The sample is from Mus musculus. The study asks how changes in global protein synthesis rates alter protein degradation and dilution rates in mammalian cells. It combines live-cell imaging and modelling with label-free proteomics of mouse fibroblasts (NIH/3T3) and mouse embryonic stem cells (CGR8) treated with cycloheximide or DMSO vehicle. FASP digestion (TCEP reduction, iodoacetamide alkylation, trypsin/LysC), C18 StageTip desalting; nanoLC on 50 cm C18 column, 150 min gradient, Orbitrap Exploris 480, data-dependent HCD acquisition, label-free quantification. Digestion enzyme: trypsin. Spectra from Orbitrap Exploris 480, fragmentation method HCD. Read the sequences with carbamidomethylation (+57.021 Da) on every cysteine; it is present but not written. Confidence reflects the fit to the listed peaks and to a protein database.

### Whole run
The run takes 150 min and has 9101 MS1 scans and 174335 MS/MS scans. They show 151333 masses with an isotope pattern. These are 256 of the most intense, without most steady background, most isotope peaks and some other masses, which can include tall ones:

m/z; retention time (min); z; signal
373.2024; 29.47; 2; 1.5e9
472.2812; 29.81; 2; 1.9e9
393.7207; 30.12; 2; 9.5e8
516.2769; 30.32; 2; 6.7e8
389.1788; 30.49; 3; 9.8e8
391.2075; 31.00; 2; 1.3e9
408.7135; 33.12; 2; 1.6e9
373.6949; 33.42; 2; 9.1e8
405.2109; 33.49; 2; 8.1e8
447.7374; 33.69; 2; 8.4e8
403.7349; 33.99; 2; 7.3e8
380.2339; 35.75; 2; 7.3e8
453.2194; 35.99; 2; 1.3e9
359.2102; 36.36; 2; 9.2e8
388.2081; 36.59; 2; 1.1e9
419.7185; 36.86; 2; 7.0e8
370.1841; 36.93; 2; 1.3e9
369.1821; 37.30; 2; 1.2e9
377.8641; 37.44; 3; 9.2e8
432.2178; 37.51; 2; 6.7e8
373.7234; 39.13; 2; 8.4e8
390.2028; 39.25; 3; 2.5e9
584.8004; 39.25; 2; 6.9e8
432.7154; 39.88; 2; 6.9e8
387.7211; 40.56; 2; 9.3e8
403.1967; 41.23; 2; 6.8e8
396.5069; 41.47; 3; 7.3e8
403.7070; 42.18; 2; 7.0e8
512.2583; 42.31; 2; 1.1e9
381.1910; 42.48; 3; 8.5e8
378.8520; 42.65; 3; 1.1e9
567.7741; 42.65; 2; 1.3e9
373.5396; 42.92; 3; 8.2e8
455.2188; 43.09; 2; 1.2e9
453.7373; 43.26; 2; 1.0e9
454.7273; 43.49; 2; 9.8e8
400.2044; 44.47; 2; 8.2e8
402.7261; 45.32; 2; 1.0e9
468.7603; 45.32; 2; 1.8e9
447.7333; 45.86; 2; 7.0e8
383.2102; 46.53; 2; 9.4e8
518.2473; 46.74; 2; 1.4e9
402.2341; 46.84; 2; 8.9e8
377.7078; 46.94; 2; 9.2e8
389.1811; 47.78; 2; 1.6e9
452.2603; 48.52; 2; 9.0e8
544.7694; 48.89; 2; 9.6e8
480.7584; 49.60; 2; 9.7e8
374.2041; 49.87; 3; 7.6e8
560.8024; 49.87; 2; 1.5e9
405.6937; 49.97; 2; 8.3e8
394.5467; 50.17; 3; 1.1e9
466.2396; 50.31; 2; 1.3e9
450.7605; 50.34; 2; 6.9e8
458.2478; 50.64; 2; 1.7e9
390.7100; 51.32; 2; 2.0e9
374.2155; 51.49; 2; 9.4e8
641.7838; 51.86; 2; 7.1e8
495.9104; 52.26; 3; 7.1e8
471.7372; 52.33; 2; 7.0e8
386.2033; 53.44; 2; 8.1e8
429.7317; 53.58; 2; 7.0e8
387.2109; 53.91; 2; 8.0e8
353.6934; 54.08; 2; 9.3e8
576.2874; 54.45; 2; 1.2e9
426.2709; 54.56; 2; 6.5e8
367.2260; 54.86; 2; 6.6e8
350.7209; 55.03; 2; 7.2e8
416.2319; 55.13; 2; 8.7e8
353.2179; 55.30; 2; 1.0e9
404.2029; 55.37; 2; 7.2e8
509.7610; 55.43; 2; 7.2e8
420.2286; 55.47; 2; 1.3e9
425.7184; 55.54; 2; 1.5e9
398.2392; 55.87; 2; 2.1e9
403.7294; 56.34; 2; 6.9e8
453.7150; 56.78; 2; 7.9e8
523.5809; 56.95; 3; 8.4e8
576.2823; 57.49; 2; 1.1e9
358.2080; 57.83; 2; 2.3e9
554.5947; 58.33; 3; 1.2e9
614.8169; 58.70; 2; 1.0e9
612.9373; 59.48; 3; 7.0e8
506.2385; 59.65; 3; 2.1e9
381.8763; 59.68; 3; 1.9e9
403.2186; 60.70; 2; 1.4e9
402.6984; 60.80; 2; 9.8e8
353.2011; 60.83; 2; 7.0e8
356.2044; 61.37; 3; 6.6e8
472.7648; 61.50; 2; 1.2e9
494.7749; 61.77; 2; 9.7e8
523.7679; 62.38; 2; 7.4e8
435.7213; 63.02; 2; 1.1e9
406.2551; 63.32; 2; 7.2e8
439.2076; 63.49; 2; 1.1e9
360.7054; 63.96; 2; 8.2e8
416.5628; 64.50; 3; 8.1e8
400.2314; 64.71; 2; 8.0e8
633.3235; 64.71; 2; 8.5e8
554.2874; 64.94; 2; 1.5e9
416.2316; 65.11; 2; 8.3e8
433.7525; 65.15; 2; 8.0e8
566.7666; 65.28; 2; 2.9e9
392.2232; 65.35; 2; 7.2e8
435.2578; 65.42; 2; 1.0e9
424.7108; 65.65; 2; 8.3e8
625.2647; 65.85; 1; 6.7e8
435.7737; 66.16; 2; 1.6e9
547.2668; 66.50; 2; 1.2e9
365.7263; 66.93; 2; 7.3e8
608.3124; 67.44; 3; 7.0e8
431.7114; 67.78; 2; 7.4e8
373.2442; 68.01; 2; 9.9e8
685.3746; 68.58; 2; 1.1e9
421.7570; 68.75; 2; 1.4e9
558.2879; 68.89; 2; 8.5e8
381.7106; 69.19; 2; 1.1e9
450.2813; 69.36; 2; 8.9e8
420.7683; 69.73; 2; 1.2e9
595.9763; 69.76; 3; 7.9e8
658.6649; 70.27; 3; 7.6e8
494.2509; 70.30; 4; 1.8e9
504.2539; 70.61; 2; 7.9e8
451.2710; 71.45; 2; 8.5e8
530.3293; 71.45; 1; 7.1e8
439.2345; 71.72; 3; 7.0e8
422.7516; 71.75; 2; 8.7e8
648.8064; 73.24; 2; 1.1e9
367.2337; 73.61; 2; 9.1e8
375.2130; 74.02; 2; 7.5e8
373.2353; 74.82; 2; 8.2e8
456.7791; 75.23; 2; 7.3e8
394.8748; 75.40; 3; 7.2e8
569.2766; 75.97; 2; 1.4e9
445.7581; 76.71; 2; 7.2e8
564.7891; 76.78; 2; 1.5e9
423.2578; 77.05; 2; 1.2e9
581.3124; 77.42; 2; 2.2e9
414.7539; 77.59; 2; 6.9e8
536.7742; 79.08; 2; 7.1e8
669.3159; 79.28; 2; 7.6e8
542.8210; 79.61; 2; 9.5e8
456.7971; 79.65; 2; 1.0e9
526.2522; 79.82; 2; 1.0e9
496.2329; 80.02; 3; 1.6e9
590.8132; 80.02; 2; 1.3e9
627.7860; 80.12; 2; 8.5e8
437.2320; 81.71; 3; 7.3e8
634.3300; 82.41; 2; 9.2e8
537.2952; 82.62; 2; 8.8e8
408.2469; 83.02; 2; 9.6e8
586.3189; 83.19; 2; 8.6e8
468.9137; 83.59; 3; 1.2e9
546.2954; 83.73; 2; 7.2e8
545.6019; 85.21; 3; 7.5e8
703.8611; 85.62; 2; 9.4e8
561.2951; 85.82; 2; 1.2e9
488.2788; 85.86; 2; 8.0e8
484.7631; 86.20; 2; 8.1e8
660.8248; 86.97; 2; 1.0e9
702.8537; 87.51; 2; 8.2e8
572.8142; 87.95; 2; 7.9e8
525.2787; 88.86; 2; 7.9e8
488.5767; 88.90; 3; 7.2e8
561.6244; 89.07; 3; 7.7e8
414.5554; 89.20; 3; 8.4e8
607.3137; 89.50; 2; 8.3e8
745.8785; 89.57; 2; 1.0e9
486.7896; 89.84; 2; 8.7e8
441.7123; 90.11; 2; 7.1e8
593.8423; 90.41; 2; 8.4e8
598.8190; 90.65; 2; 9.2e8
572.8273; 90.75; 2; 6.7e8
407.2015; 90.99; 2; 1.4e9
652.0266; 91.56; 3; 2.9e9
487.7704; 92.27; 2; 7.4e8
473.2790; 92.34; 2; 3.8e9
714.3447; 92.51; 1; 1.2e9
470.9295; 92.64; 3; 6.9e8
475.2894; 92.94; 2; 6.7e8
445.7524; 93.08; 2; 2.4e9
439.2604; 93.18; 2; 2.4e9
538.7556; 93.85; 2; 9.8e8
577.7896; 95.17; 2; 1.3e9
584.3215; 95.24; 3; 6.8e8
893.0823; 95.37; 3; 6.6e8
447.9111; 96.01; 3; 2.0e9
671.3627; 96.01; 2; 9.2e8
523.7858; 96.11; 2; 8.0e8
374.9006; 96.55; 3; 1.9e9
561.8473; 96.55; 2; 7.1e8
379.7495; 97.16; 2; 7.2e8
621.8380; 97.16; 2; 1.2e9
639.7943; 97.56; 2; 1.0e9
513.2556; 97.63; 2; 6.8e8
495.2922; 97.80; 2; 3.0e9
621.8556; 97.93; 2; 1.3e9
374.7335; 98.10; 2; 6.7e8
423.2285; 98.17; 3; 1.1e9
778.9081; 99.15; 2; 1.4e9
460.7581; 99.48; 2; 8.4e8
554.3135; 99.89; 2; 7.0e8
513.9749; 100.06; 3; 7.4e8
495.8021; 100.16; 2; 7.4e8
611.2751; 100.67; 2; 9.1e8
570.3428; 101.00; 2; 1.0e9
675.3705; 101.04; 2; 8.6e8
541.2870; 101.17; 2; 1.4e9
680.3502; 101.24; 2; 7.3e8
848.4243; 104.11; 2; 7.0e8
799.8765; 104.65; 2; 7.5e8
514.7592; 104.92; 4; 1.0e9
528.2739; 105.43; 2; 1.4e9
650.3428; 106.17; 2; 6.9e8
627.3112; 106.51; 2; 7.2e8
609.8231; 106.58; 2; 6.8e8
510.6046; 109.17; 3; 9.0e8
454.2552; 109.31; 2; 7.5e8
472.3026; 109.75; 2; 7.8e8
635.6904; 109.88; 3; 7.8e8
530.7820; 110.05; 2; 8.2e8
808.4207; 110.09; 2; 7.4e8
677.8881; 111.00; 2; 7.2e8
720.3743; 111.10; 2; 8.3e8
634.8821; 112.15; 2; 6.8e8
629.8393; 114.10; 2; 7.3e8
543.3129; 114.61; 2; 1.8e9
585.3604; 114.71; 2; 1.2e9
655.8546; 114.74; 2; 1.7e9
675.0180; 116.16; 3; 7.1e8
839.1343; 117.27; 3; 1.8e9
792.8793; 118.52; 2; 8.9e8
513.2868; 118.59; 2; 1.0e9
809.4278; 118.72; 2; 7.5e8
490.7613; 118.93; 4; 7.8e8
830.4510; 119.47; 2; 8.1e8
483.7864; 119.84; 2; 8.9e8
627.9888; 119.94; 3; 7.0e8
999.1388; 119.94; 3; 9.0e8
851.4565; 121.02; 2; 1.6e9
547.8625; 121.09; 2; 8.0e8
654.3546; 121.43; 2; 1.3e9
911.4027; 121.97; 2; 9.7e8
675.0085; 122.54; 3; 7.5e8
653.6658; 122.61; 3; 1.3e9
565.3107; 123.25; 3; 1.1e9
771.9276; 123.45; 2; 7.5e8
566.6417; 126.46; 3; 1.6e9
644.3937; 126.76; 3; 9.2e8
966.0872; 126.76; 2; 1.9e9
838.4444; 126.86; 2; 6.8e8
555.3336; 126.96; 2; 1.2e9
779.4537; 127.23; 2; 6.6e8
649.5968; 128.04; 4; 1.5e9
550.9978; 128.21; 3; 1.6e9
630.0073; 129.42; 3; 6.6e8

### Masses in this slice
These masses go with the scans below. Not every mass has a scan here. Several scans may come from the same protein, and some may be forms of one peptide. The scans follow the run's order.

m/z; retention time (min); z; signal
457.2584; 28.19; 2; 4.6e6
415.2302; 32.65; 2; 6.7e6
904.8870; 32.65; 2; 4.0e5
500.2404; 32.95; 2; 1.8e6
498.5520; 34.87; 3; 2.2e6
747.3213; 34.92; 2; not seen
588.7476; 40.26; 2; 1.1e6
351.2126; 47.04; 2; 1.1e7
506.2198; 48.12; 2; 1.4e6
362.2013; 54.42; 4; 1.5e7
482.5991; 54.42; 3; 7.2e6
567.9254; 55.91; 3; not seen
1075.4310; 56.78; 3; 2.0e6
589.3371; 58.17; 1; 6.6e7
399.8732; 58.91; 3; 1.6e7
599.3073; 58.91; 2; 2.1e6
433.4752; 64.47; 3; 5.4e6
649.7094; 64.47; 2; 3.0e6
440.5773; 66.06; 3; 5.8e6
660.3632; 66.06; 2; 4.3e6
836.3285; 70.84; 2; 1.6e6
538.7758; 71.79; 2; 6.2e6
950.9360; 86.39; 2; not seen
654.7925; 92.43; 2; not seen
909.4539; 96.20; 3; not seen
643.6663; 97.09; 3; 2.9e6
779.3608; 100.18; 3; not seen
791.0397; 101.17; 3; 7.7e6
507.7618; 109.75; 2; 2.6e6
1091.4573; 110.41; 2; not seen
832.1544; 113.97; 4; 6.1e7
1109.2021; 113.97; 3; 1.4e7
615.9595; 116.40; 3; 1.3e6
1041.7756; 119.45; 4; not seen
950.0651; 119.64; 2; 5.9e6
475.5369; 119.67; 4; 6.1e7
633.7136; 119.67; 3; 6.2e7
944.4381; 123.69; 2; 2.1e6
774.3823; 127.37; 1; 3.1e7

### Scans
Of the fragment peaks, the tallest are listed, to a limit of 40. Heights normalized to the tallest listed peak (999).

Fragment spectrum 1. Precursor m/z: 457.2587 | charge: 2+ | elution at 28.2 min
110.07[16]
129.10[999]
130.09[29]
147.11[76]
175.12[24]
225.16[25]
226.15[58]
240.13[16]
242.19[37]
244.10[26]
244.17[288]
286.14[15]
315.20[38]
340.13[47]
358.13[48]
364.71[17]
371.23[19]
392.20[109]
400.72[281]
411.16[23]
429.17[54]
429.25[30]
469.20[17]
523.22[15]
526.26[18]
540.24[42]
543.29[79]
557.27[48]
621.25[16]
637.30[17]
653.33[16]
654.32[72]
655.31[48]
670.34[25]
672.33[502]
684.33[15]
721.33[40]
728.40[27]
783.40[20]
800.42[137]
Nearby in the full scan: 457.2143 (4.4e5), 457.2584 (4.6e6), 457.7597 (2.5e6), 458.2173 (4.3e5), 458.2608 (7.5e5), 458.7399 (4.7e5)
Sequence: LKENNAPK
Reliability: firm
Protein: Mini-chromosome maintenance complex-binding protein (Mcmbp, Q8R3C0)
Peak assignments: y1-H2O at 129.10 | y1-NH3 at 130.09 | y1 at 147.11 | b2-NH3 at 225.16 | y2-H2O at 226.15 | b2 at 242.19 | y2 at 244.17 | y3 at 315.20 | ENN-H2O internal at 340.13 | ENN internal at 358.13 | b3 at 371.23 | y7-NH3 2+ at 392.20 | y7 2+ at 400.72 | ENNA internal at 429.17 | y4 at 429.25 | y5-NH3 at 526.26 | y5 at 543.29 | b6-NH3 at 653.33 | y6-H2O at 654.32 | y6-NH3 at 655.31 | b6 at 670.34 | y6 at 672.33 | y7-NH3 at 783.40 | y7 at 800.42

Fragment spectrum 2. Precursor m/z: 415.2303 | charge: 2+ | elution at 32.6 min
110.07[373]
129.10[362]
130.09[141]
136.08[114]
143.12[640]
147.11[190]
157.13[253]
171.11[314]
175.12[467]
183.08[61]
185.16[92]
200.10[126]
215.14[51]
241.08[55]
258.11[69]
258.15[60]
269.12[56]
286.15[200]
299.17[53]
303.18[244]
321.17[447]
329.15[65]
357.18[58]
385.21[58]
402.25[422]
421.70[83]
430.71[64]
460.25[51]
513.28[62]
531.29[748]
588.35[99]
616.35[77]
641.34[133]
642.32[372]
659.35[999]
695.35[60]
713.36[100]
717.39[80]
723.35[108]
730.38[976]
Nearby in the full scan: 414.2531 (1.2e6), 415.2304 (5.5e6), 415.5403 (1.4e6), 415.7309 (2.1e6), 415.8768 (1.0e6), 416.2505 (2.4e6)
Sequence: VAQEVQR
Reliability: firm
Protein: Negative elongation factor D (Nelfcd, Q922L6)
Peak assignments: a2 at 143.12 | b2 at 171.11 | y1 at 175.12 | AQ internal at 200.10 | QE internal at 258.11 | y2-NH3 at 286.15 | b3 at 299.17 | y2 at 303.18 | y5-H2O 2+ at 321.17 | AQE internal at 329.15 | y6-NH3 2+ at 357.18 | y3 at 402.25 | y4-H2O at 513.28 | y4 at 531.29 | y5-H2O at 641.34 | y5-NH3 at 642.32 | y5 at 659.35 | y6-NH3 at 713.36 | y6 at 730.38

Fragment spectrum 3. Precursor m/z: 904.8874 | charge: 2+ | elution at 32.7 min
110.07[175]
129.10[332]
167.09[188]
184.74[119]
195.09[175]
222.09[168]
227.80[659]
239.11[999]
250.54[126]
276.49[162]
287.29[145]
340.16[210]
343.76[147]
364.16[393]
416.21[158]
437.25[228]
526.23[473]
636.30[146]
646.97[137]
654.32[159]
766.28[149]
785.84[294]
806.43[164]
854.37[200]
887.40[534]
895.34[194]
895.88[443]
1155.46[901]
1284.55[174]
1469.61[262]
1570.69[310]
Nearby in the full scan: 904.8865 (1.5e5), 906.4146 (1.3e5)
Sequence: THTGEKPYECNQCGK
Reliability: fair
Alternative assignments: THTGEKPYNCQECGK (speculative)
Peak assignments (best match): imm(H) at 110.07 | y1-H2O at 129.10 | b2 at 239.11 | b3 at 340.16 | y3 at 364.16 | b5 at 526.23 | b6 at 654.32 | y13 2+ at 785.84 | y14 2+ at 854.37 | y7 at 895.34 | p-H2O 2+ at 895.88 | y9 at 1155.46 | y12 at 1469.61

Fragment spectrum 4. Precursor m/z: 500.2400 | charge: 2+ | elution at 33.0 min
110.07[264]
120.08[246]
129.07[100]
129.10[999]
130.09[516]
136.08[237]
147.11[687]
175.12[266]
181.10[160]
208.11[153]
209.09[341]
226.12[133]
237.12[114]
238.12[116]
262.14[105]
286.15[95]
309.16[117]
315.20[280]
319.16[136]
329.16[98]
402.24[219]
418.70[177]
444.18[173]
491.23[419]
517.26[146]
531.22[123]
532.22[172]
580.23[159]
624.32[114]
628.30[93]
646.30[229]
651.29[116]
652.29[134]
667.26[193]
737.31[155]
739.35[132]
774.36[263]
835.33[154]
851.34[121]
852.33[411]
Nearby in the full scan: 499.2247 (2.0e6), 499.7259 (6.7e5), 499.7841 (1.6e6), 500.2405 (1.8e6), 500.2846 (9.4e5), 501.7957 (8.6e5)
Sequence: QPGAEDSPAK
Reliability: firm
Protein: Sphingosine-1-phosphate phosphatase 1 (Sgpp1, Q9JI99)
Peak assignments: GA internal at 129.07 | y1-H2O at 129.10 | y1-NH3 at 130.09 | y1 at 147.11 | b2-H2O at 208.11 | b2-NH3 at 209.09 | b2 at 226.12 | y3 at 315.20 | y4 at 402.24 | p-H2O 2+ at 491.23 | y5 at 517.26 | b6-H2O at 580.23 | y6-H2O at 628.30 | y6 at 646.30 | b7-H2O at 667.26 | y8 at 774.36
Probably mixed in: RGDDSFGDK [z=2] - y2 at 262.14 | y3 at 319.16 | b3 at 329.16 | b4 at 444.18 | b5 at 531.22

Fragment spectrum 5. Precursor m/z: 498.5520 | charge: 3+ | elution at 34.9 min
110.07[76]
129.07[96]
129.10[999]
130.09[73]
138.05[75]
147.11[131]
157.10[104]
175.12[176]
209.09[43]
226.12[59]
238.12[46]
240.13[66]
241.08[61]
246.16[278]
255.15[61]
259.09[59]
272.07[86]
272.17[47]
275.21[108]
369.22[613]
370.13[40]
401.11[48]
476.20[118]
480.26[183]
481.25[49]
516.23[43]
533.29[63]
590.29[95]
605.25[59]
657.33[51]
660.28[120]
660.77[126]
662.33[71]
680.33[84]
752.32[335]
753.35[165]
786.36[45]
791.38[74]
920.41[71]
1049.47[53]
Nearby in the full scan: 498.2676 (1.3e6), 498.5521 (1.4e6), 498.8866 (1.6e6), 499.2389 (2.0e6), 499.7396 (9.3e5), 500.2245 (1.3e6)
Sequence: GVQCEEEEEEKK
Reliability: firm
Protein: Gephyrin (Gphn, Q8BUV3)
Peak assignments: a2 at 129.10 | y1-NH3 at 130.09 | y1 at 147.11 | b2 at 157.10 | EE-H2O internal at 241.08 | EE internal at 259.09 | y2 at 275.21 | y8-H2O 2+ at 516.23 | y4 at 533.29 | y9 2+ at 605.25 | y10-H2O 2+ at 660.28 | y10-NH3 2+ at 660.77 | y5 at 662.33 | y6 at 791.38 | y7 at 920.41 | y8 at 1049.47

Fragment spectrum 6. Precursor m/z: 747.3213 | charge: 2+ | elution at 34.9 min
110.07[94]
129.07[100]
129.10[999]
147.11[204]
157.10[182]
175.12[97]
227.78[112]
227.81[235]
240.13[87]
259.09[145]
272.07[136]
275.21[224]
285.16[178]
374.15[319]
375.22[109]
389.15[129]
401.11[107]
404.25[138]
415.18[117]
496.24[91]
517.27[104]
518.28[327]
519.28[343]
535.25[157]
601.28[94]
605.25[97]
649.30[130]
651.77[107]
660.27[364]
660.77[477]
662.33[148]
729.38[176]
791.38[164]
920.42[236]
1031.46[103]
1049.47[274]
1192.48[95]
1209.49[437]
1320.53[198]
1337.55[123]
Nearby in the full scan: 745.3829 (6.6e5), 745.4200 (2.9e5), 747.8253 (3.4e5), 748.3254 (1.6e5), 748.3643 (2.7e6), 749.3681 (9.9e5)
The same neutral mass as scan 5, in a different charge state and at about the same time. The peaks in common include scan 5's b2, y1, y2, y5, y6, y7, y8 and y9 2+.
Sequence: GVQCEEEEEEKK
Reliability: firm
Protein: Gephyrin (Gphn, Q8BUV3)
Peak assignments: a2 at 129.10 | y1 at 147.11 | b2 at 157.10 | EE internal at 259.09 | y2 at 275.21 | b3 at 285.16 | y3 at 404.25 | y9 2+ at 605.25 | y10-H2O 2+ at 660.27 | y10-NH3 2+ at 660.77 | y5 at 662.33 | y6 at 791.38 | y7 at 920.42 | y8-H2O at 1031.46 | y8 at 1049.47 | y9-NH3 at 1192.48 | y9 at 1209.49 | y10-NH3 at 1320.53 | y10 at 1337.55

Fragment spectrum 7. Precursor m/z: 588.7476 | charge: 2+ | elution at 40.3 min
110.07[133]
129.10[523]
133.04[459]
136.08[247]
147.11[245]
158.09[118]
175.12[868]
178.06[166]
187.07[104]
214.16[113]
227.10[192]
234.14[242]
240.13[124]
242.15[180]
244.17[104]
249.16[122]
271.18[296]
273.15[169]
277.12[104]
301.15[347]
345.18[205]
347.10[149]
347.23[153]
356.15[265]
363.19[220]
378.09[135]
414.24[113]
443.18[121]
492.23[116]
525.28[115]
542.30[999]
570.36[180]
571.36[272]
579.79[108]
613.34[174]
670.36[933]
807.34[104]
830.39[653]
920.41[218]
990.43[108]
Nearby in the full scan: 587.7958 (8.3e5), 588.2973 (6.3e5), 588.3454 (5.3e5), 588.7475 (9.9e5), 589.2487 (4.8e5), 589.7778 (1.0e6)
Sequence: ADCCGAPNGVR
Reliability: firm
Protein: Sphingosine-1-phosphate phosphatase 1 (Sgpp1, Q9JI99)
Peak assignments: imm(C(cam)) at 133.04 | y1-NH3 at 158.09 | y1 at 175.12 | b2 at 187.07 | b3 at 347.10 | CCG internal at 378.09 | y5-NH3 at 525.28 | y5 at 542.30 | y6 at 613.34 | y7 at 670.36 | y8 at 830.39 | y9 at 990.43

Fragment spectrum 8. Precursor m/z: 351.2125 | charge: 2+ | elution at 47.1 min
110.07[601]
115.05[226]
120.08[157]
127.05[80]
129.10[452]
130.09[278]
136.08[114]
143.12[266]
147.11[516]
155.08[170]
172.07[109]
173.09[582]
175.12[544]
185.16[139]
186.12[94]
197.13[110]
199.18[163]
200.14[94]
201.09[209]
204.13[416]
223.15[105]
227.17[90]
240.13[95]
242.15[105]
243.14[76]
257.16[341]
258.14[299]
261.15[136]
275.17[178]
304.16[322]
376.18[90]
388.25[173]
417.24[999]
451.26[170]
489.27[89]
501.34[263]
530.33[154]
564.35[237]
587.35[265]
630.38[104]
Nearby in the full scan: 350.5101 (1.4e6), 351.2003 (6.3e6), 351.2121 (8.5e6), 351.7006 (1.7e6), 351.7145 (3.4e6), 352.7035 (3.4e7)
Sequence: VAALEAK
Reliability: tentative
Alternative assignments: ALELGAK (speculative)
Protein: Myosin-11 (Myh11, O08638) (or a close relative), if the peptide is right
Peak assignments (best match): y1-H2O at 129.10 | y1-NH3 at 130.09 | a2 at 143.12 | y1 at 147.11 | y2-H2O at 200.14 | b3 at 242.15

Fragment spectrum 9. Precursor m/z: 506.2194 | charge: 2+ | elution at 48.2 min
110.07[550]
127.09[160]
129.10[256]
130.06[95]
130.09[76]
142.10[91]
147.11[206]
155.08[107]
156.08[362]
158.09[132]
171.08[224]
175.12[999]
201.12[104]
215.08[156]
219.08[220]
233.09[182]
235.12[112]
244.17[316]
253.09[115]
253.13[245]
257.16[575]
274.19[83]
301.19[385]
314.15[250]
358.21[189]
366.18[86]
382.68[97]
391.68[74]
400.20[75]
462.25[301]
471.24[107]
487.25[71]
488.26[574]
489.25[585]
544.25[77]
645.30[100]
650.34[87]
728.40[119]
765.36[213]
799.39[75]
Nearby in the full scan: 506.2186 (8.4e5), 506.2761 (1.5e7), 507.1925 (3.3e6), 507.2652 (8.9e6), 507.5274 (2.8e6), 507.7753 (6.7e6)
Sequence: DMDSSESLK
Reliability: good
Protein: Protein KRI1 homolog (Kri1, Q8VDQ9)
Peak assignments: y1-H2O at 129.10 | y1-NH3 at 130.09 | y1 at 147.11 | a2 at 219.08 | y6 at 650.34 | y7 at 765.36

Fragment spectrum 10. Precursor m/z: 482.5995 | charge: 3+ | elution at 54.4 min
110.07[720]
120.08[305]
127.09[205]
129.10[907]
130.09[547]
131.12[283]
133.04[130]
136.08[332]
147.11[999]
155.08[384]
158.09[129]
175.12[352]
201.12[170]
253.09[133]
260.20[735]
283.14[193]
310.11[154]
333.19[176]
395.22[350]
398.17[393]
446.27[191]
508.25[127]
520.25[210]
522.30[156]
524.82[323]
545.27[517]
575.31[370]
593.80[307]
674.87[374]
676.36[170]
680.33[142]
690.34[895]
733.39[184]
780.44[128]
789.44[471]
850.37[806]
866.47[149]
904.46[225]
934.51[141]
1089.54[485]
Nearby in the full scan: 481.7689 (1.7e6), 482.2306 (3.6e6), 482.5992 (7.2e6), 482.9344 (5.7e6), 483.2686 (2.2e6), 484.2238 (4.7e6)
Sequence: PGQDIRPIGHDIK
Reliability: firm
Protein: Gephyrin (Gphn, Q8BUV3)
Peak assignments: imm(H) at 110.07 | a2 at 127.09 | y1-H2O at 129.10 | y1-NH3 at 130.09 | y1 at 147.11 | b2 at 155.08 | y2 at 260.20 | b3 at 283.14 | GHD internal at 310.11 | y6-NH3 2+ at 333.19 | b4 at 398.17 | PIGHD internal at 520.25 | y9 2+ at 524.82 | b11 2+ at 593.80 | y12 2+ at 674.87 | b9 at 934.51

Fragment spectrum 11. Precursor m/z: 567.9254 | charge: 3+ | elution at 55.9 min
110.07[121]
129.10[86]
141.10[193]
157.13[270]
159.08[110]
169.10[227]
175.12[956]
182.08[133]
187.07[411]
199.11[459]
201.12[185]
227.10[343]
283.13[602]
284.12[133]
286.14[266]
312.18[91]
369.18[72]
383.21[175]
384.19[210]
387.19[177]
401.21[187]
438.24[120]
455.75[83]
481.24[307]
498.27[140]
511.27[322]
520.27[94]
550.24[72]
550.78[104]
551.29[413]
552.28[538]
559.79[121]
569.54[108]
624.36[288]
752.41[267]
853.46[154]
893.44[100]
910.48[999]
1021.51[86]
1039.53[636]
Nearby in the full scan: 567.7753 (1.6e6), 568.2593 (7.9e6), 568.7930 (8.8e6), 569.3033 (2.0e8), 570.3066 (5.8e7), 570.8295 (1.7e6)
Sequence: AIETVHNLCCNENK
Reliability: tentative
Protein: Negative elongation factor D (Nelfcd, Q922L6), if the peptide is right
Peak assignments: imm(H) at 110.07 | y1-H2O at 129.10 | a2 at 157.13

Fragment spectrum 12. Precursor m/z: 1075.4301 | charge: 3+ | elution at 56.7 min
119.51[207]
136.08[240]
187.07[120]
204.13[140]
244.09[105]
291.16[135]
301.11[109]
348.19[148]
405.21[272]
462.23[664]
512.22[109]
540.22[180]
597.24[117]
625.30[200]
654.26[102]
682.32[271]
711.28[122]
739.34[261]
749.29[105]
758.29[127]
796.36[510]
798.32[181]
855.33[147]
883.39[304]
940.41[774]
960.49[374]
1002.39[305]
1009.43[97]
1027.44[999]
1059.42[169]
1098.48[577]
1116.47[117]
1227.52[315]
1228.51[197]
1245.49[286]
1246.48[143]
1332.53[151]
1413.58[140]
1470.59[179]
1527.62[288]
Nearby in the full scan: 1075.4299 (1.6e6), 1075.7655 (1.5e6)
Sequence: no confident match

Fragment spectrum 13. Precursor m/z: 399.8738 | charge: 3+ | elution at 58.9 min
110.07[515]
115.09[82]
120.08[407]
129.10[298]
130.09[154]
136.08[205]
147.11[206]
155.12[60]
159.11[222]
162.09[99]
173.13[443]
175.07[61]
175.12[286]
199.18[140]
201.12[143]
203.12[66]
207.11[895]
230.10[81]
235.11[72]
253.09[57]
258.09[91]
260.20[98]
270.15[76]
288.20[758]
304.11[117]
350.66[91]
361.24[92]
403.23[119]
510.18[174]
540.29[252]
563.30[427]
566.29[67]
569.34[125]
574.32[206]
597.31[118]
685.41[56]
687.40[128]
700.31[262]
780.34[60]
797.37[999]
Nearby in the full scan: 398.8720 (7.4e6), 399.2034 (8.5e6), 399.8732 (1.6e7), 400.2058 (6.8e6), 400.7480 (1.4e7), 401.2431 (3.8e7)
Sequence: LSSIPCHDIR
Reliability: firm
Protein: Sphingosine-1-phosphate phosphatase 1 (Sgpp1, Q9JI99)
Peak assignments: imm(H) at 110.07 | a2 at 173.13 | SS internal at 175.07 | y1 at 175.12 | b2 at 201.12 | PC-CO internal at 230.10 | HD internal at 253.09 | PC internal at 258.09 | b3-H2O at 270.15 | y2 at 288.20 | y5 2+ at 350.66 | y3 at 403.23 | PCHD internal at 510.18 | y4 at 540.29 | y5 at 700.31 | y6-NH3 at 780.34 | y6 at 797.37

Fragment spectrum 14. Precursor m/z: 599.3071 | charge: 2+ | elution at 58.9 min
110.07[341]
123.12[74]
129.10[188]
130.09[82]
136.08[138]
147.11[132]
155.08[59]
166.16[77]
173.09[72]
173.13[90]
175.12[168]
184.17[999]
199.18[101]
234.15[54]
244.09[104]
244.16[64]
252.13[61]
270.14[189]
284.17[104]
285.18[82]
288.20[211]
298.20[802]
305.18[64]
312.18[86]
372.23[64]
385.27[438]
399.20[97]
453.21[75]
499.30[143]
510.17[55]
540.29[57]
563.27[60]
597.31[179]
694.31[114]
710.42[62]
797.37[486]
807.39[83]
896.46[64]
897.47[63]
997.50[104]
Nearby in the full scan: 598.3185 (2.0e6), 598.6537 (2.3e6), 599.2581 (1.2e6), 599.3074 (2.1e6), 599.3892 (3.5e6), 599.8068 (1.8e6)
Same neutral mass as scan 13, at another charge and at about the same time. Shared peaks include scan 13's y1, y2, y4 and y6.
Sequence: LSSIPCHDIR
Reliability: firm
Protein: Sphingosine-1-phosphate phosphatase 1 (Sgpp1, Q9JI99)
Peak assignments: imm(H) at 110.07 | a2 at 173.13 | y1 at 175.12 | b3-H2O at 270.14 | y2 at 288.20 | PCHD internal at 510.17 | y4 at 540.29 | y6 at 797.37 | y8 at 997.50
Probably mixed in: GDAM(ox)IMEETGK [z=2] - y1 at 147.11 | b3 at 244.09 | y3 at 305.18 | y5 at 563.27 | y6 at 694.31 | y7 at 807.39

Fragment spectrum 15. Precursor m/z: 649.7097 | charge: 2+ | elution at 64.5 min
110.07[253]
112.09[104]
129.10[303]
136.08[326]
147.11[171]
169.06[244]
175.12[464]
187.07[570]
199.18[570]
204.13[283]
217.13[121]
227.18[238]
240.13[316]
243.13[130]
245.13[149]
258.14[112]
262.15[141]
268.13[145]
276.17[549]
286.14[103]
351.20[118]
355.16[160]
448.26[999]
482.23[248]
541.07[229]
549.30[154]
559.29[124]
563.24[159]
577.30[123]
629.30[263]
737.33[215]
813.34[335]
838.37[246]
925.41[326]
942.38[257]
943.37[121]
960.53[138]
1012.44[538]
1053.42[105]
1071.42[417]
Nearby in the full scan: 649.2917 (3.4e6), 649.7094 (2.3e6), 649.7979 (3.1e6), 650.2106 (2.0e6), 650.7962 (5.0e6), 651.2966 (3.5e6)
Sequence: ADDADEFGYSR + an iron(III) ion in place of three protons (+52.911 Da) (site open)
Reliability: good
Protein: Staphylococcal nuclease domain-containing protein 1 (Snd1, Q78PY7)
Peak assignments: imm(R-NH3) at 112.09 | imm(Y) at 136.08 | b2-H2O at 169.06 | y1 at 175.12 | b2 at 187.07 | y2-NH3 at 245.13 | y2 at 262.15 | y4 at 482.23 | b5 at 541.07 | y5 at 629.30

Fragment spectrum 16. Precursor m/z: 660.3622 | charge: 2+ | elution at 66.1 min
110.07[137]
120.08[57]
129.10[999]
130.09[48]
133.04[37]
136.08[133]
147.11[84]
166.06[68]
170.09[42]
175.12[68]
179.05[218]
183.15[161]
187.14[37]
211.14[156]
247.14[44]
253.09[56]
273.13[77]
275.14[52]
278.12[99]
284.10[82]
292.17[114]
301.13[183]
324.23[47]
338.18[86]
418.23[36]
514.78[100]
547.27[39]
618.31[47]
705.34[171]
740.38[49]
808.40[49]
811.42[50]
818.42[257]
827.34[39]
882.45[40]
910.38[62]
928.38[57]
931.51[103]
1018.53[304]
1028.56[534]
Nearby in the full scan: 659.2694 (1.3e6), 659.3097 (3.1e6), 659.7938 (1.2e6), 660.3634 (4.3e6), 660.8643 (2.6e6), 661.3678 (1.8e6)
Sequence: YKPLLSAEEAAK
Reliability: firm
Protein: Staphylococcal nuclease domain-containing protein 1 (Snd1, Q78PY7)
Peak assignments: y1-H2O at 129.10 | y1-NH3 at 130.09 | imm(Y) at 136.08 | y1 at 147.11 | b2-NH3 at 275.14 | b2 at 292.17 | PLL internal at 324.23 | y4 at 418.23 | y10 2+ at 514.78 | y5 at 547.27 | y6 at 618.31 | y7 at 705.34 | y8 at 818.42 | y9 at 931.51 | y10 at 1028.56

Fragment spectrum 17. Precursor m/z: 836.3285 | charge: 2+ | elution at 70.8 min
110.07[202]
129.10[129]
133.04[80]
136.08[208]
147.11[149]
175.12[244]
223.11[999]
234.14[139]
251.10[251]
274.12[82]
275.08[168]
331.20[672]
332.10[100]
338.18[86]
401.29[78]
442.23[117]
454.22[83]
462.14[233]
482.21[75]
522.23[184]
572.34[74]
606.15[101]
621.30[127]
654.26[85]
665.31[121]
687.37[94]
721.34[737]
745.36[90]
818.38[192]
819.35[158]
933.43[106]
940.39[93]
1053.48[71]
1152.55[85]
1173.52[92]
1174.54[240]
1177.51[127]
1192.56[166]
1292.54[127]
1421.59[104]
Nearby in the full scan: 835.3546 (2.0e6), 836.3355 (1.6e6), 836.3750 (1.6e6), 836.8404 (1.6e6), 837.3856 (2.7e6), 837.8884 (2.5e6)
Sequence: SYEDDEDMDLQPSK
Reliability: good
Protein: Mini-chromosome maintenance complex-binding protein (Mcmbp, Q8R3C0)
Peak assignments: y1-H2O at 129.10 | imm(Y) at 136.08 | y1 at 147.11 | a2 at 223.11 | y2 at 234.14 | b2 at 251.10 | y3 at 331.20 | y4-NH3 at 442.23 | y5 at 572.34 | y6 at 687.37 | y8 at 933.43 | y10 at 1177.51 | y11 at 1292.54 | y12 at 1421.59

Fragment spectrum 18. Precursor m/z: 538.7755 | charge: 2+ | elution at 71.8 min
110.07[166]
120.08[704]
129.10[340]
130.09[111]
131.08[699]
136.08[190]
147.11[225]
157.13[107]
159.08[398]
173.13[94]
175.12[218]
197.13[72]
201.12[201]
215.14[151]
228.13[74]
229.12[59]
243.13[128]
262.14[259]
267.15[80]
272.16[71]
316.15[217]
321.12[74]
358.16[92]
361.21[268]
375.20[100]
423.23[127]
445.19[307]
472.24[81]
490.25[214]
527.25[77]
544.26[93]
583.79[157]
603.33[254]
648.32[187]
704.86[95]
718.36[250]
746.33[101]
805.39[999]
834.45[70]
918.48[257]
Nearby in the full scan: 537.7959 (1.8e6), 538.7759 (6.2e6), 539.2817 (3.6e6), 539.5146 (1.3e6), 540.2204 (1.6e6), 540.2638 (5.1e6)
Sequence: ASLSRGADGSR
Reliability: speculative
Protein: Metabotropic glutamate receptor 2 (Grm2, Q14BI2), if the peptide is right
Peak assignments: a2 at 131.08 | b2 at 159.08 | y1 at 175.12 | b3 at 272.16 | y7 at 718.36 | y8 at 805.39 | y9 at 918.48

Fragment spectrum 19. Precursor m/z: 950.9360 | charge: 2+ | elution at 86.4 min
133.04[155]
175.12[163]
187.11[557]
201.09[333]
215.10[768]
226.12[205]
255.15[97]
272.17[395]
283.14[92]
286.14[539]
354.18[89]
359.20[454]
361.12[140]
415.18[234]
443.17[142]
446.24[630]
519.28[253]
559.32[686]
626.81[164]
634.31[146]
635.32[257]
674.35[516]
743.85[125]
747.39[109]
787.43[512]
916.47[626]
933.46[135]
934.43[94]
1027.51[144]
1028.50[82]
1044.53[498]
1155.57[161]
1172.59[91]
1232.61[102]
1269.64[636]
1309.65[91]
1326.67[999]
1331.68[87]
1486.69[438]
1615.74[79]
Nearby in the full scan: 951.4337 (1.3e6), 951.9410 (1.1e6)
Sequence: DVAECGPQQELDLSSPR
Reliability: firm
Protein: Mini-chromosome maintenance complex-binding protein (Mcmbp, Q8R3C0)
Peak assignments: imm(C(cam)) at 133.04 | y1 at 175.12 | a2 at 187.11 | AE internal at 201.09 | b2 at 215.10 | PQ internal at 226.12 | y2-NH3 at 255.15 | y2 at 272.17 | GPQ internal at 283.14 | b3 at 286.14 | PQQ internal at 354.18 | y3 at 359.20 | AEC internal at 361.12 | b4 at 415.18 | CGPQ internal at 443.17 | y4 at 446.24 | y5 at 559.32 | y11-NH3 2+ at 626.81 | y11 2+ at 635.32 | y6 at 674.35 | y13 2+ at 743.85 | y7 at 787.43 | y8 at 916.47 | y9-NH3 at 1027.51 | y9 at 1044.53 | y10-NH3 at 1155.57 | y10 at 1172.59 | y11 at 1269.64 | y12-NH3 at 1309.65 | y12 at 1326.67 | y13 at 1486.69 | y14 at 1615.74

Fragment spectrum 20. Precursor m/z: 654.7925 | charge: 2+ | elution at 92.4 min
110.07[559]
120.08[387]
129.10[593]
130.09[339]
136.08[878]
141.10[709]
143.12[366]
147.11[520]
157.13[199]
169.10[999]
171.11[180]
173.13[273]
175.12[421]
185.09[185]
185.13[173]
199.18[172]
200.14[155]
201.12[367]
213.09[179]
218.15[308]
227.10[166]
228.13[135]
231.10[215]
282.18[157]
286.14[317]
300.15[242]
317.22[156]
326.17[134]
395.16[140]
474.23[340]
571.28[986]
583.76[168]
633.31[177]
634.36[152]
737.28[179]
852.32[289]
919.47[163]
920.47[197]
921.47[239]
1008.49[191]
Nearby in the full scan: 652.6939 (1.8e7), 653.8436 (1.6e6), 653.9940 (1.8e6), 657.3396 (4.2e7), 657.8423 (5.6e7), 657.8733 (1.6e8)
Sequence: ETLIDWCDEK
Reliability: good
Protein: Gephyrin (Gphn, Q8BUV3)
Peak assignments: y1-H2O at 129.10 | y1-NH3 at 130.09 | y1 at 147.11 | b2-H2O at 213.09 | b2 at 231.10 | b3-H2O at 326.17 | y5 at 737.28 | y6 at 852.32

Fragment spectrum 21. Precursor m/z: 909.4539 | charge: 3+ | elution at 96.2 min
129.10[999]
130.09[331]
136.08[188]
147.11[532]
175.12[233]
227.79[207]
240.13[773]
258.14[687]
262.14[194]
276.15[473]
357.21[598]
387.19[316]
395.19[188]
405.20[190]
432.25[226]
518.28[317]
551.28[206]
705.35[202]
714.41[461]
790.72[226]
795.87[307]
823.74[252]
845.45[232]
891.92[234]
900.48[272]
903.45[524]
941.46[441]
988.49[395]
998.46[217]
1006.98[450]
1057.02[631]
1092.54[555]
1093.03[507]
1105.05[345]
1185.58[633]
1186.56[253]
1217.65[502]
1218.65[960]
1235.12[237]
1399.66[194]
Sequence: EKVWAHYEERPVEEVMPVLEEK
Reliability: firm
Protein: Staphylococcal nuclease domain-containing protein 1 (Snd1, Q78PY7)
Peak assignments: y1-H2O at 129.10 | y1-NH3 at 130.09 | imm(Y) at 136.08 | y1 at 147.11 | b2-H2O at 240.13 | b2 at 258.14 | y2 at 276.15 | b3 at 357.21 | y3-H2O at 387.19 | y3 at 405.20 | y4 at 518.28 | y6 at 714.41 | y19 3+ at 790.72 | y20 3+ at 823.74 | y7 at 845.45 | b14 2+ at 891.92 | p-H2O 3+ at 903.45 | b15 2+ at 941.46 | y16 2+ at 988.49 | b16-NH3 2+ at 998.46 | b16 2+ at 1006.98 | y17 2+ at 1057.02 | y18 2+ at 1092.54 | b18 2+ at 1105.05 | y19 2+ at 1185.58 | y20 2+ at 1235.12

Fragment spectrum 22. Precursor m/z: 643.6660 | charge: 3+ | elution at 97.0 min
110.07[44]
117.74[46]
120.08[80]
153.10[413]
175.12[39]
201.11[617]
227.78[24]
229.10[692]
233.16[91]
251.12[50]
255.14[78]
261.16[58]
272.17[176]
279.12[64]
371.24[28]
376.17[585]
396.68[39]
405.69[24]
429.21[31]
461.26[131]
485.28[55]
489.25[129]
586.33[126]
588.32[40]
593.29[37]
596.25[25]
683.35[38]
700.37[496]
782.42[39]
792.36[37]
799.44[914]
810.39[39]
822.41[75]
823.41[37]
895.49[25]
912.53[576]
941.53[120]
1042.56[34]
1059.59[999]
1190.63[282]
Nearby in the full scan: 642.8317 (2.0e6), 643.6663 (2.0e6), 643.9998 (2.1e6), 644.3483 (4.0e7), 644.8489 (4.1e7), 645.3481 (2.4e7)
Sequence: GHDASQITLALGTAASYPR
Reliability: good
Protein: Negative elongation factor D (Nelfcd, Q922L6)
Peak assignments: imm(H) at 110.07 | y1 at 175.12 | y2-NH3 at 255.14 | y2 at 272.17 | b8-H2O 2+ at 396.68 | b8 2+ at 405.69 | y5 at 593.29 | b6 at 596.25 | b8-H2O at 792.36 | y8 at 822.41
Probably mixed in: PMFIVNTNVPR [z=2] - b2 at 229.10 | y3 at 371.24 | b3 at 376.17 | y4 at 485.28 | b4 at 489.25 | y5 at 586.33 | b5 at 588.32 | y6 at 700.37 | y7 at 799.44 | y8 at 912.53 | y9 at 1059.59 | y10 at 1190.63

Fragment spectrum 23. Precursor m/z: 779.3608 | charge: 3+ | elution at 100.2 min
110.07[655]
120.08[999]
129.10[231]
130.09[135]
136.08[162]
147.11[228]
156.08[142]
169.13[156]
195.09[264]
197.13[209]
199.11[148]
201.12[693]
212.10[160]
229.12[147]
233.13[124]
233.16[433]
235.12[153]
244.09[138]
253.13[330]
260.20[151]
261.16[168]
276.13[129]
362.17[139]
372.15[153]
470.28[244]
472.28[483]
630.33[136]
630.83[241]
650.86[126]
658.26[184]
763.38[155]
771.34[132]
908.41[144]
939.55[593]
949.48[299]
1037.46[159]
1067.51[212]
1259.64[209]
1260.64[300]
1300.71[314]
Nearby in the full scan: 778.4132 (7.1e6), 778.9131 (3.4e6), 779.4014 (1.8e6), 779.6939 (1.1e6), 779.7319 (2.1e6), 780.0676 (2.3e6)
Sequence: DIQNTQCLLNVEHLSASCPH
Reliability: good
Protein: Staphylococcal nuclease domain-containing protein 1 (Snd1, Q78PY7)
Peak assignments: imm(H) at 110.07 | y1 at 156.08 | a2 at 201.12 | b2 at 229.12 | y2-H2O at 235.12 | y2 at 253.13 | y6 at 658.26 | y7 at 771.34 | y8 at 908.41

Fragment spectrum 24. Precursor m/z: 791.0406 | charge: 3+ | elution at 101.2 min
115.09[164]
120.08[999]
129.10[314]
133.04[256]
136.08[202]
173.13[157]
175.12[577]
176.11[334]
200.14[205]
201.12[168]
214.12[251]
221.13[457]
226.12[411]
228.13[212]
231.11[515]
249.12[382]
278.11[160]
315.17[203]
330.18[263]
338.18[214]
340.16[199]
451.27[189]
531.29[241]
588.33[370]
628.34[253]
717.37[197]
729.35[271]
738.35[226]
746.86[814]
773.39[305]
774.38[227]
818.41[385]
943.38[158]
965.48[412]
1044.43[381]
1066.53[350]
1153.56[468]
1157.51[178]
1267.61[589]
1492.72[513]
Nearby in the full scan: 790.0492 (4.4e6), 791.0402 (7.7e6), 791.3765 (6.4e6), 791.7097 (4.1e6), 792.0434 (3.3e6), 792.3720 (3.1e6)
Sequence: FTVNLSGCPQNSTFTEHLYR
Reliability: firm
Protein: Mini-chromosome maintenance complex-binding protein (Mcmbp, Q8R3C0)
Peak assignments: imm(F) at 120.08 | imm(C(cam)) at 133.04 | imm(Y) at 136.08 | TV-CO internal at 173.13 | y1 at 175.12 | NL-CO internal at 200.14 | TV internal at 201.12 | VN internal at 214.12 | a2 at 221.13 | PQ internal at 226.12 | NL internal at 228.13 | b2-H2O at 231.11 | b2 at 249.12 | TVN internal at 315.17 | b3-H2O at 330.18 | y2 at 338.18 | PQN internal at 340.16 | y3 at 451.27 | y4 at 588.33 | y5 at 717.37 | y12-NH3 2+ at 738.35 | y12 2+ at 746.86 | y6 at 818.41 | y7 at 965.48 | y8 at 1066.53 | y9 at 1153.56 | y10 at 1267.61 | y12 at 1492.72
Probably mixed in: GYGFITFSDSECAK [z=2] - b3 at 278.11 | y8 at 943.38 | y9 at 1044.43 | y10 at 1157.51

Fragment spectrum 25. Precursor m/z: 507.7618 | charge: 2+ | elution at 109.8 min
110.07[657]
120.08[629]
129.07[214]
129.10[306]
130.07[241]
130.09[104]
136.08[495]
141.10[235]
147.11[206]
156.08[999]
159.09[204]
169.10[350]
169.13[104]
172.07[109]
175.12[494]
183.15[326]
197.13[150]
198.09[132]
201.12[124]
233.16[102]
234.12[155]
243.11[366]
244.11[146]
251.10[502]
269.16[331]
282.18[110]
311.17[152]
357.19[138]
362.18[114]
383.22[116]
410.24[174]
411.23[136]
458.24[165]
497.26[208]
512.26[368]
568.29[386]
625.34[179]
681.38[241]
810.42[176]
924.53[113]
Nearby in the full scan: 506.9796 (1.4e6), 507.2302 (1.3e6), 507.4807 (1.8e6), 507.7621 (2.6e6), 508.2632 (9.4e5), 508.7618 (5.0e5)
Sequence: AGNFIGWLH
Reliability: firm
Protein: Staphylococcal nuclease domain-containing protein 1 (Snd1, Q78PY7)
Peak assignments: imm(H) at 110.07 | imm(F) at 120.08 | b2 at 129.07 | y1 at 156.08 | imm(W) at 159.09 | b3 at 243.11 | y2 at 269.16 | IGW internal at 357.19 | y4 at 512.26 | y5 at 625.34

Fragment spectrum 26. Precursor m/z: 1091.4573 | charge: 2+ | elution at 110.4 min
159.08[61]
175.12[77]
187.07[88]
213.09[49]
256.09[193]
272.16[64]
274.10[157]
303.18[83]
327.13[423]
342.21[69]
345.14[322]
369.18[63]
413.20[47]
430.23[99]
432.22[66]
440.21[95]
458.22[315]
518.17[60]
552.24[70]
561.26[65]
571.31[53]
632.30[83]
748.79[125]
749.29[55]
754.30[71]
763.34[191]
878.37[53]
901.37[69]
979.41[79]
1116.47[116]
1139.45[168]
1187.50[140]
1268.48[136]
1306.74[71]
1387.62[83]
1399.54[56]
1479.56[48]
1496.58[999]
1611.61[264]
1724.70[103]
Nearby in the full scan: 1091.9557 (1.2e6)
Sequence: DASALLDPMECTDMAEEQR
Reliability: firm
Protein: Mini-chromosome maintenance complex-binding protein (Mcmbp, Q8R3C0)
Peak assignments: a2 at 159.08 | y1 at 175.12 | b2 at 187.07 | DP internal at 213.09 | b3-H2O at 256.09 | SAL internal at 272.16 | b3 at 274.10 | y2 at 303.18 | b4-H2O at 327.13 | b4 at 345.14 | a5 at 430.23 | y3 at 432.22 | b5-H2O at 440.21 | b5 at 458.22 | y4 at 561.26 | b6 at 571.31 | y5 at 632.30 | y12 2+ at 748.79 | y6 at 763.34 | y7 at 878.37 | y8 at 979.41 | y9 at 1139.45 | y10 at 1268.48 | y11 at 1399.54 | y12-NH3 at 1479.56 | y12 at 1496.58 | y13 at 1611.61 | y14 at 1724.70
Probably mixed in: SGEEDFESLASQFSDCSSAK [z=2] - b5 at 518.17 | y7 at 754.30 | y8 at 901.37 | y10 at 1116.47 | y11 at 1187.50 | y13 at 1387.62

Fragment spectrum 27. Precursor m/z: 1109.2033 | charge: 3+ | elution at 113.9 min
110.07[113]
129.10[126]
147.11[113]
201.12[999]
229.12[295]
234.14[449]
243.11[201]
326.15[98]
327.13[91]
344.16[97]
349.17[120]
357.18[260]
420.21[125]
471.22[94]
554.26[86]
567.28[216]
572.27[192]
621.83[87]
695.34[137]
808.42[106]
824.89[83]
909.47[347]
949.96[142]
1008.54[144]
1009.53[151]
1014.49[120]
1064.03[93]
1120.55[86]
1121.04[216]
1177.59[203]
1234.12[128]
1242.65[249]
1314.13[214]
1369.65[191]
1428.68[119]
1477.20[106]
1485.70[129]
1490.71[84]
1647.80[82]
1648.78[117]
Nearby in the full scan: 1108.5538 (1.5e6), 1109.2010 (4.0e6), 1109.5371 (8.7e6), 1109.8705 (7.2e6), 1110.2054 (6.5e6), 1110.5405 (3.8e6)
Sequence: DIQNTQCLLNVEHLSASCPHVTLQFADSK
Reliability: firm
Protein: Staphylococcal nuclease domain-containing protein 1 (Snd1, Q78PY7)
Peak assignments: imm(H) at 110.07 | y1-H2O at 129.10 | y1 at 147.11 | a2 at 201.12 | b2 at 229.12 | y2 at 234.14 | QN internal at 243.11 | QNT-H2O internal at 326.15 | QNT internal at 344.16 | y3 at 349.17 | b3 at 357.18 | y4 at 420.21 | b4 at 471.22 | b5-H2O at 554.26 | y5 at 567.28 | b5 at 572.27 | y11 2+ at 621.83 | y6 at 695.34 | y7 at 808.42 | y8 at 909.47 | y9 at 1008.54 | y20 2+ at 1120.55 | y20 2+ isotope at 1121.04 | y11 at 1242.65 | b12 at 1428.68

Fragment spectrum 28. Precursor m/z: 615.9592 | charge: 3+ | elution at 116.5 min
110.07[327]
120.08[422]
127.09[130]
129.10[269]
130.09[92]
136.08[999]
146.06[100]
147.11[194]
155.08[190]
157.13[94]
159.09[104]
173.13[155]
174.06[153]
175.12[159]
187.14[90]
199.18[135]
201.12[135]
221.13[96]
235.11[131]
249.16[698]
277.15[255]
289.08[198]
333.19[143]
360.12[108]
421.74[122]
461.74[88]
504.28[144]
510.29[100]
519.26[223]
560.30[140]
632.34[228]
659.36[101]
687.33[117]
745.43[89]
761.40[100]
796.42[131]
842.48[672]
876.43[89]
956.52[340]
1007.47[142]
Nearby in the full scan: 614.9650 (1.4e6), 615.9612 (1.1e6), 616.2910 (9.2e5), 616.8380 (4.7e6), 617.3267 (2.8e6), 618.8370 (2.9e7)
Sequence: (ac)-MDALTFDDVHVHFTR
Reliability: firm
Protein: Predicted gene, EG434179 (Zfp975, Q6NVD6)
Peak assignments: imm(H) at 110.07 | imm(F) at 120.08 | a1 at 146.06 | b1 at 174.06 | y1 at 175.12 | b2 at 289.08 | b3 at 360.12 | y5 at 659.36 | y11 2+ at 687.33 | y6 at 796.42
Probably mixed in: YLNPLLGEWK [z=2] - y1 at 147.11 | b2 at 277.15 | y2 at 333.19 | y4 at 519.26 | y5 at 632.34 | y7 at 842.48 | y8 at 956.52

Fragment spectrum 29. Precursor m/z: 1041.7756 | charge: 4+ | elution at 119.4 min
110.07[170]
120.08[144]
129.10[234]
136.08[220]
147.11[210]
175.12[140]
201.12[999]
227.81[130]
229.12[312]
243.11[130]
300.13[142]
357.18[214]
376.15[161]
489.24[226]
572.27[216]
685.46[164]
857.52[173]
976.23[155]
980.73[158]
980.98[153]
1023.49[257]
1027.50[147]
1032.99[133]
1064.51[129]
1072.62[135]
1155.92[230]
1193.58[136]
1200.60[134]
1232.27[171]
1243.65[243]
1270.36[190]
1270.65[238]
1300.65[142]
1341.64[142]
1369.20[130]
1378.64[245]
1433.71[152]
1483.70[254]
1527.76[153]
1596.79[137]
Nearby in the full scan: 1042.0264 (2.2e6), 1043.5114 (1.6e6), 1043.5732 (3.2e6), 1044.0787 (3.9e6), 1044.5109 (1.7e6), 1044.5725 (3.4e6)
Compared with scan 27, the neutral mass is about 838.49 Da heavier. Shared peaks include scan 27's b2, b3, b5 and y1. Shifted by that mass: scan 27's y2 to 1072.62 (y11 here).
Sequence: DIQNTQCLLNVEHLSASCPHVTLQFADSKGDVGLGLVK
Reliability: tentative
Protein: Staphylococcal nuclease domain-containing protein 1 (Snd1, Q78PY7), if the peptide is right
Peak assignments: imm(H) at 110.07 | imm(F) at 120.08 | y1-H2O at 129.10 | y1 at 147.11 | a2 at 201.12 | b2 at 229.12 | b3 at 357.18 | b5 at 572.27 | y7 at 685.46 | y9 at 857.52 | y11 at 1072.62 | b32 3+ at 1193.58 | y24 2+ at 1243.65

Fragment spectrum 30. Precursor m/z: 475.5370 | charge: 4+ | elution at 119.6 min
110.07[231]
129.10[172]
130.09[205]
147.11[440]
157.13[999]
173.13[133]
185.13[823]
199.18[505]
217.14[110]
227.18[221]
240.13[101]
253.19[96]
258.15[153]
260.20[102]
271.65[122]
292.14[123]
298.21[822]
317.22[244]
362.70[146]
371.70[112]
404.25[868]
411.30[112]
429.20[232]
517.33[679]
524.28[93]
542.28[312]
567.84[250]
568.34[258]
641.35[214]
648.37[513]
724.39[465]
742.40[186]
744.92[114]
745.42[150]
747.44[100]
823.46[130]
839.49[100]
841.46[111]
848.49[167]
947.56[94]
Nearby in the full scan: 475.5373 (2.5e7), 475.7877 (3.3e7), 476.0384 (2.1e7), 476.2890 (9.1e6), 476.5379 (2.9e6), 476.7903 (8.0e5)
Sequence: ALLLPGHHLVTVMLSGIK
Reliability: firm
Protein: Staphylococcal nuclease domain-containing protein 1 (Snd1, Q78PY7)
Peak assignments: imm(H) at 110.07 | y1-H2O at 129.10 | y1-NH3 at 130.09 | y1 at 147.11 | a2 at 157.13 | b2 at 185.13 | LL-CO internal at 199.18 | LL internal at 227.18 | LSG-H2O internal at 240.13 | LSG internal at 258.15 | y2 at 260.20 | PGH internal at 292.14 | b3 at 298.21 | y3 at 317.22 | y4 at 404.25 | b4 at 411.30 | PGHH internal at 429.20 | y5 at 517.33 | PGHHL internal at 542.28 | b11-H2O 2+ at 567.84 | b11-H2O 2+ isotope at 568.34 | PGHHLV internal at 641.35 | y6 at 648.37 | y14 2+ at 744.92 | y14 2+ isotope at 745.42 | y7 at 747.44 | b8 at 839.49 | y8 at 848.49 | y9 at 947.56

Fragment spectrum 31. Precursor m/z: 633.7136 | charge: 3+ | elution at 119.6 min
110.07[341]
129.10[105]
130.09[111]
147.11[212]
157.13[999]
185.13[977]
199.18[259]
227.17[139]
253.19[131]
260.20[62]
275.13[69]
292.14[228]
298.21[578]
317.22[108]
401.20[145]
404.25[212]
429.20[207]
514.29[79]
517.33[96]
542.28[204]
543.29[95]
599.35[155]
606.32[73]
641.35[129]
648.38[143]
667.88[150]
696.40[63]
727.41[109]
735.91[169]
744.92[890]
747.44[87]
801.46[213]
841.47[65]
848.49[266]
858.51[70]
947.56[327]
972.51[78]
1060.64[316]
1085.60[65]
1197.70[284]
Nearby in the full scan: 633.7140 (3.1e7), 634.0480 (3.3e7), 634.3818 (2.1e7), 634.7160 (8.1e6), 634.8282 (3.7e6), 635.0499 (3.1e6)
Same neutral mass as scan 30, at another charge and at about the same time. Recurring here: scan 30's y3, y4, y5, y6, y7, y8, y9 and y14 2+.
Sequence: ALLLPGHHLVTVMLSGIK
Reliability: firm
Protein: Staphylococcal nuclease domain-containing protein 1 (Snd1, Q78PY7)
Peak assignments: imm(H) at 110.07 | y1-H2O at 129.10 | y1-NH3 at 130.09 | y1 at 147.11 | a2 at 157.13 | b2 at 185.13 | LL-CO internal at 199.18 | LL internal at 227.17 | y2 at 260.20 | HH internal at 275.13 | PGH internal at 292.14 | b3 at 298.21 | y3 at 317.22 | y4 at 404.25 | PGHH internal at 429.20 | y5 at 517.33 | PGHHL internal at 542.28 | y11 2+ at 599.35 | PGHHLV internal at 641.35 | y6 at 648.38 | y12 2+ at 667.88 | y13 2+ at 696.40 | y14-H2O 2+ at 735.91 | y14 2+ at 744.92 | y7 at 747.44 | y15 2+ at 801.46 | y8 at 848.49 | y9 at 947.56 | y10 at 1060.64 | y11 at 1197.70

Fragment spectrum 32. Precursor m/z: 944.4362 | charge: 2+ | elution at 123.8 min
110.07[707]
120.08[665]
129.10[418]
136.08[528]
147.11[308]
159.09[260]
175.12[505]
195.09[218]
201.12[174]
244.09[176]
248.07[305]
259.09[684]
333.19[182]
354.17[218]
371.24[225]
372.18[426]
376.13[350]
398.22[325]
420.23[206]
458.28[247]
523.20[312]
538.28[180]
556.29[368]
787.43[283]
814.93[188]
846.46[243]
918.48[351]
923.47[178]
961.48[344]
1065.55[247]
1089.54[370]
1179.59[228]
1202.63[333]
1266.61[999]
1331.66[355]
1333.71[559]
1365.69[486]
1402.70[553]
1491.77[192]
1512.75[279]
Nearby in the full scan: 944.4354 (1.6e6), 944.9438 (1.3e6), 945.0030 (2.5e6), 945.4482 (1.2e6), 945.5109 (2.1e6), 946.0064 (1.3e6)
Sequence: SCQFVSNFMSELSPVR
Reliability: firm
Protein: Mini-chromosome maintenance complex-binding protein (Mcmbp, Q8R3C0)
Peak assignments: imm(F) at 120.08 | y1 at 175.12 | b2 at 248.07 | y3 at 371.24 | b3 at 376.13 | y4 at 458.28 | b4 at 523.20 | y7 at 787.43 | y8 at 918.48 | y9 at 1065.55 | y10 at 1179.59 | y11 at 1266.61 | y12 at 1365.69 | y13 at 1512.75
Probably mixed in: LFHGTPVTIENFLSWK [z=2] - y1 at 147.11 | y2 at 333.19 | b3 at 398.22 | y3 at 420.23 | b5 at 556.29 | y7 at 923.47 | y11 at 1333.71

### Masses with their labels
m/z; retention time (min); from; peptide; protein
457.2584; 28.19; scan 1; LKENNAPK; Mcmbp
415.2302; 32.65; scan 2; VAQEVQR; Nelfcd
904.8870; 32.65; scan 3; THTGEKPYECNQCGK (uncertain); -
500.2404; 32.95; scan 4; QPGAEDSPAK; Sgpp1
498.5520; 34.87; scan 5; GVQCEEEEEEKK; Gphn
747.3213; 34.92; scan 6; GVQCEEEEEEKK; Gphn
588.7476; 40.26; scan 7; ADCCGAPNGVR; Sgpp1
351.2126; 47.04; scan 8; VAALEAK (only a guess); Myh11 (or a close relative), if the peptide is right
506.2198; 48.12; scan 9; DMDSSESLK; Kri1
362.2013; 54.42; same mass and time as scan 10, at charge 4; PGQDIRPIGHDIK; Gphn
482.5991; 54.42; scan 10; PGQDIRPIGHDIK; Gphn
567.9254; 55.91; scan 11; AIETVHNLCCNENK (uncertain); Nelfcd, if the peptide is right
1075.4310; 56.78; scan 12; unlabelled; -
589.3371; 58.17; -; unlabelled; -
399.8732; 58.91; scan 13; LSSIPCHDIR; Sgpp1
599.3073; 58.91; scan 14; LSSIPCHDIR; Sgpp1
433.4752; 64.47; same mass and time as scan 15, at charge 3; ADDADEFGYSR with an iron(III) ion in place of three protons (+52.911 Da); the site is not settled; Snd1
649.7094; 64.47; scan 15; ADDADEFGYSR plus an iron(III) ion in place of three protons (+52.911 Da), site not determined; Snd1
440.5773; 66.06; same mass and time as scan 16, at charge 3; YKPLLSAEEAAK; Snd1
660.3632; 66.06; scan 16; YKPLLSAEEAAK; Snd1
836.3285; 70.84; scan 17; SYEDDEDMDLQPSK; Mcmbp
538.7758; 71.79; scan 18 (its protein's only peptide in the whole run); ASLSRGADGSR (only a guess); Grm2, if the peptide is right (rests on one peptide)
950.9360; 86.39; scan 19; DVAECGPQQELDLSSPR; Mcmbp
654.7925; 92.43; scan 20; ETLIDWCDEK; Gphn
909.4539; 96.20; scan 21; EKVWAHYEERPVEEVMPVLEEK; Snd1
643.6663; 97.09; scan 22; GHDASQITLALGTAASYPR; Nelfcd
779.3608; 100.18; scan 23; DIQNTQCLLNVEHLSASCPH; Snd1
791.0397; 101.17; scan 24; FTVNLSGCPQNSTFTEHLYR; Mcmbp
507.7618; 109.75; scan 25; AGNFIGWLH; Snd1
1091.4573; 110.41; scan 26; DASALLDPMECTDMAEEQR; Mcmbp
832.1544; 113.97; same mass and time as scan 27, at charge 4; DIQNTQCLLNVEHLSASCPHVTLQFADSK; Snd1
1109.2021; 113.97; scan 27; DIQNTQCLLNVEHLSASCPHVTLQFADSK; Snd1
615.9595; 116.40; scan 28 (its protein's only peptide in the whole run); (ac)-MDALTFDDVHVHFTR; Zfp975 (rests on one peptide)
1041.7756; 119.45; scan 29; DIQNTQCLLNVEHLSASCPHVTLQFADSKGDVGLGLVK (uncertain); Snd1, if the peptide is right
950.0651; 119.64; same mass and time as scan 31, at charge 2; ALLLPGHHLVTVMLSGIK; Snd1
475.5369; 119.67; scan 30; ALLLPGHHLVTVMLSGIK; Snd1
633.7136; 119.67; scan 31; ALLLPGHHLVTVMLSGIK; Snd1
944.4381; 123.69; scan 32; SCQFVSNFMSELSPVR; Mcmbp
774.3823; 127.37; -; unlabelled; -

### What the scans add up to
- Scans 1, 17, 19, 24, 26 and 32: 6 peptides of Mini-chromosome maintenance complex-binding protein (Mcmbp, Q8R3C0). These scans cover residues 40-47, 104-120, 167-180, 277-295, 333-348 and 389-408 of its 642 residues.
- Scans 2 and 22: 2 peptides of Negative elongation factor D (Nelfcd, Q922L6). These scans cover residues 262-268 and 274-292 of its 591 residues. Scan 11 may belong here too.
- Scans 4, 7, 13 and 14: 3 peptides of Sphingosine-1-phosphate phosphatase 1 (Sgpp1, Q9JI99). These scans cover residues 59-79 and 383-392 of its 430 residues.
- Scans 5, 6, 10 and 20: 3 peptides of Gephyrin (Gphn, Q8BUV3). These scans cover residues 68-77, 209-220 and 486-498 of its 769 residues.
- Scans 15, 16, 21, 23, 25, 27, 30 and 31: 7 peptides of Staphylococcal nuclease domain-containing protein 1 (Snd1, Q78PY7). These scans cover residues 210-227, 604-612, 640-651, 655-676, 820-848 and 900-910 of its 910 residues. Scan 29 may belong here too.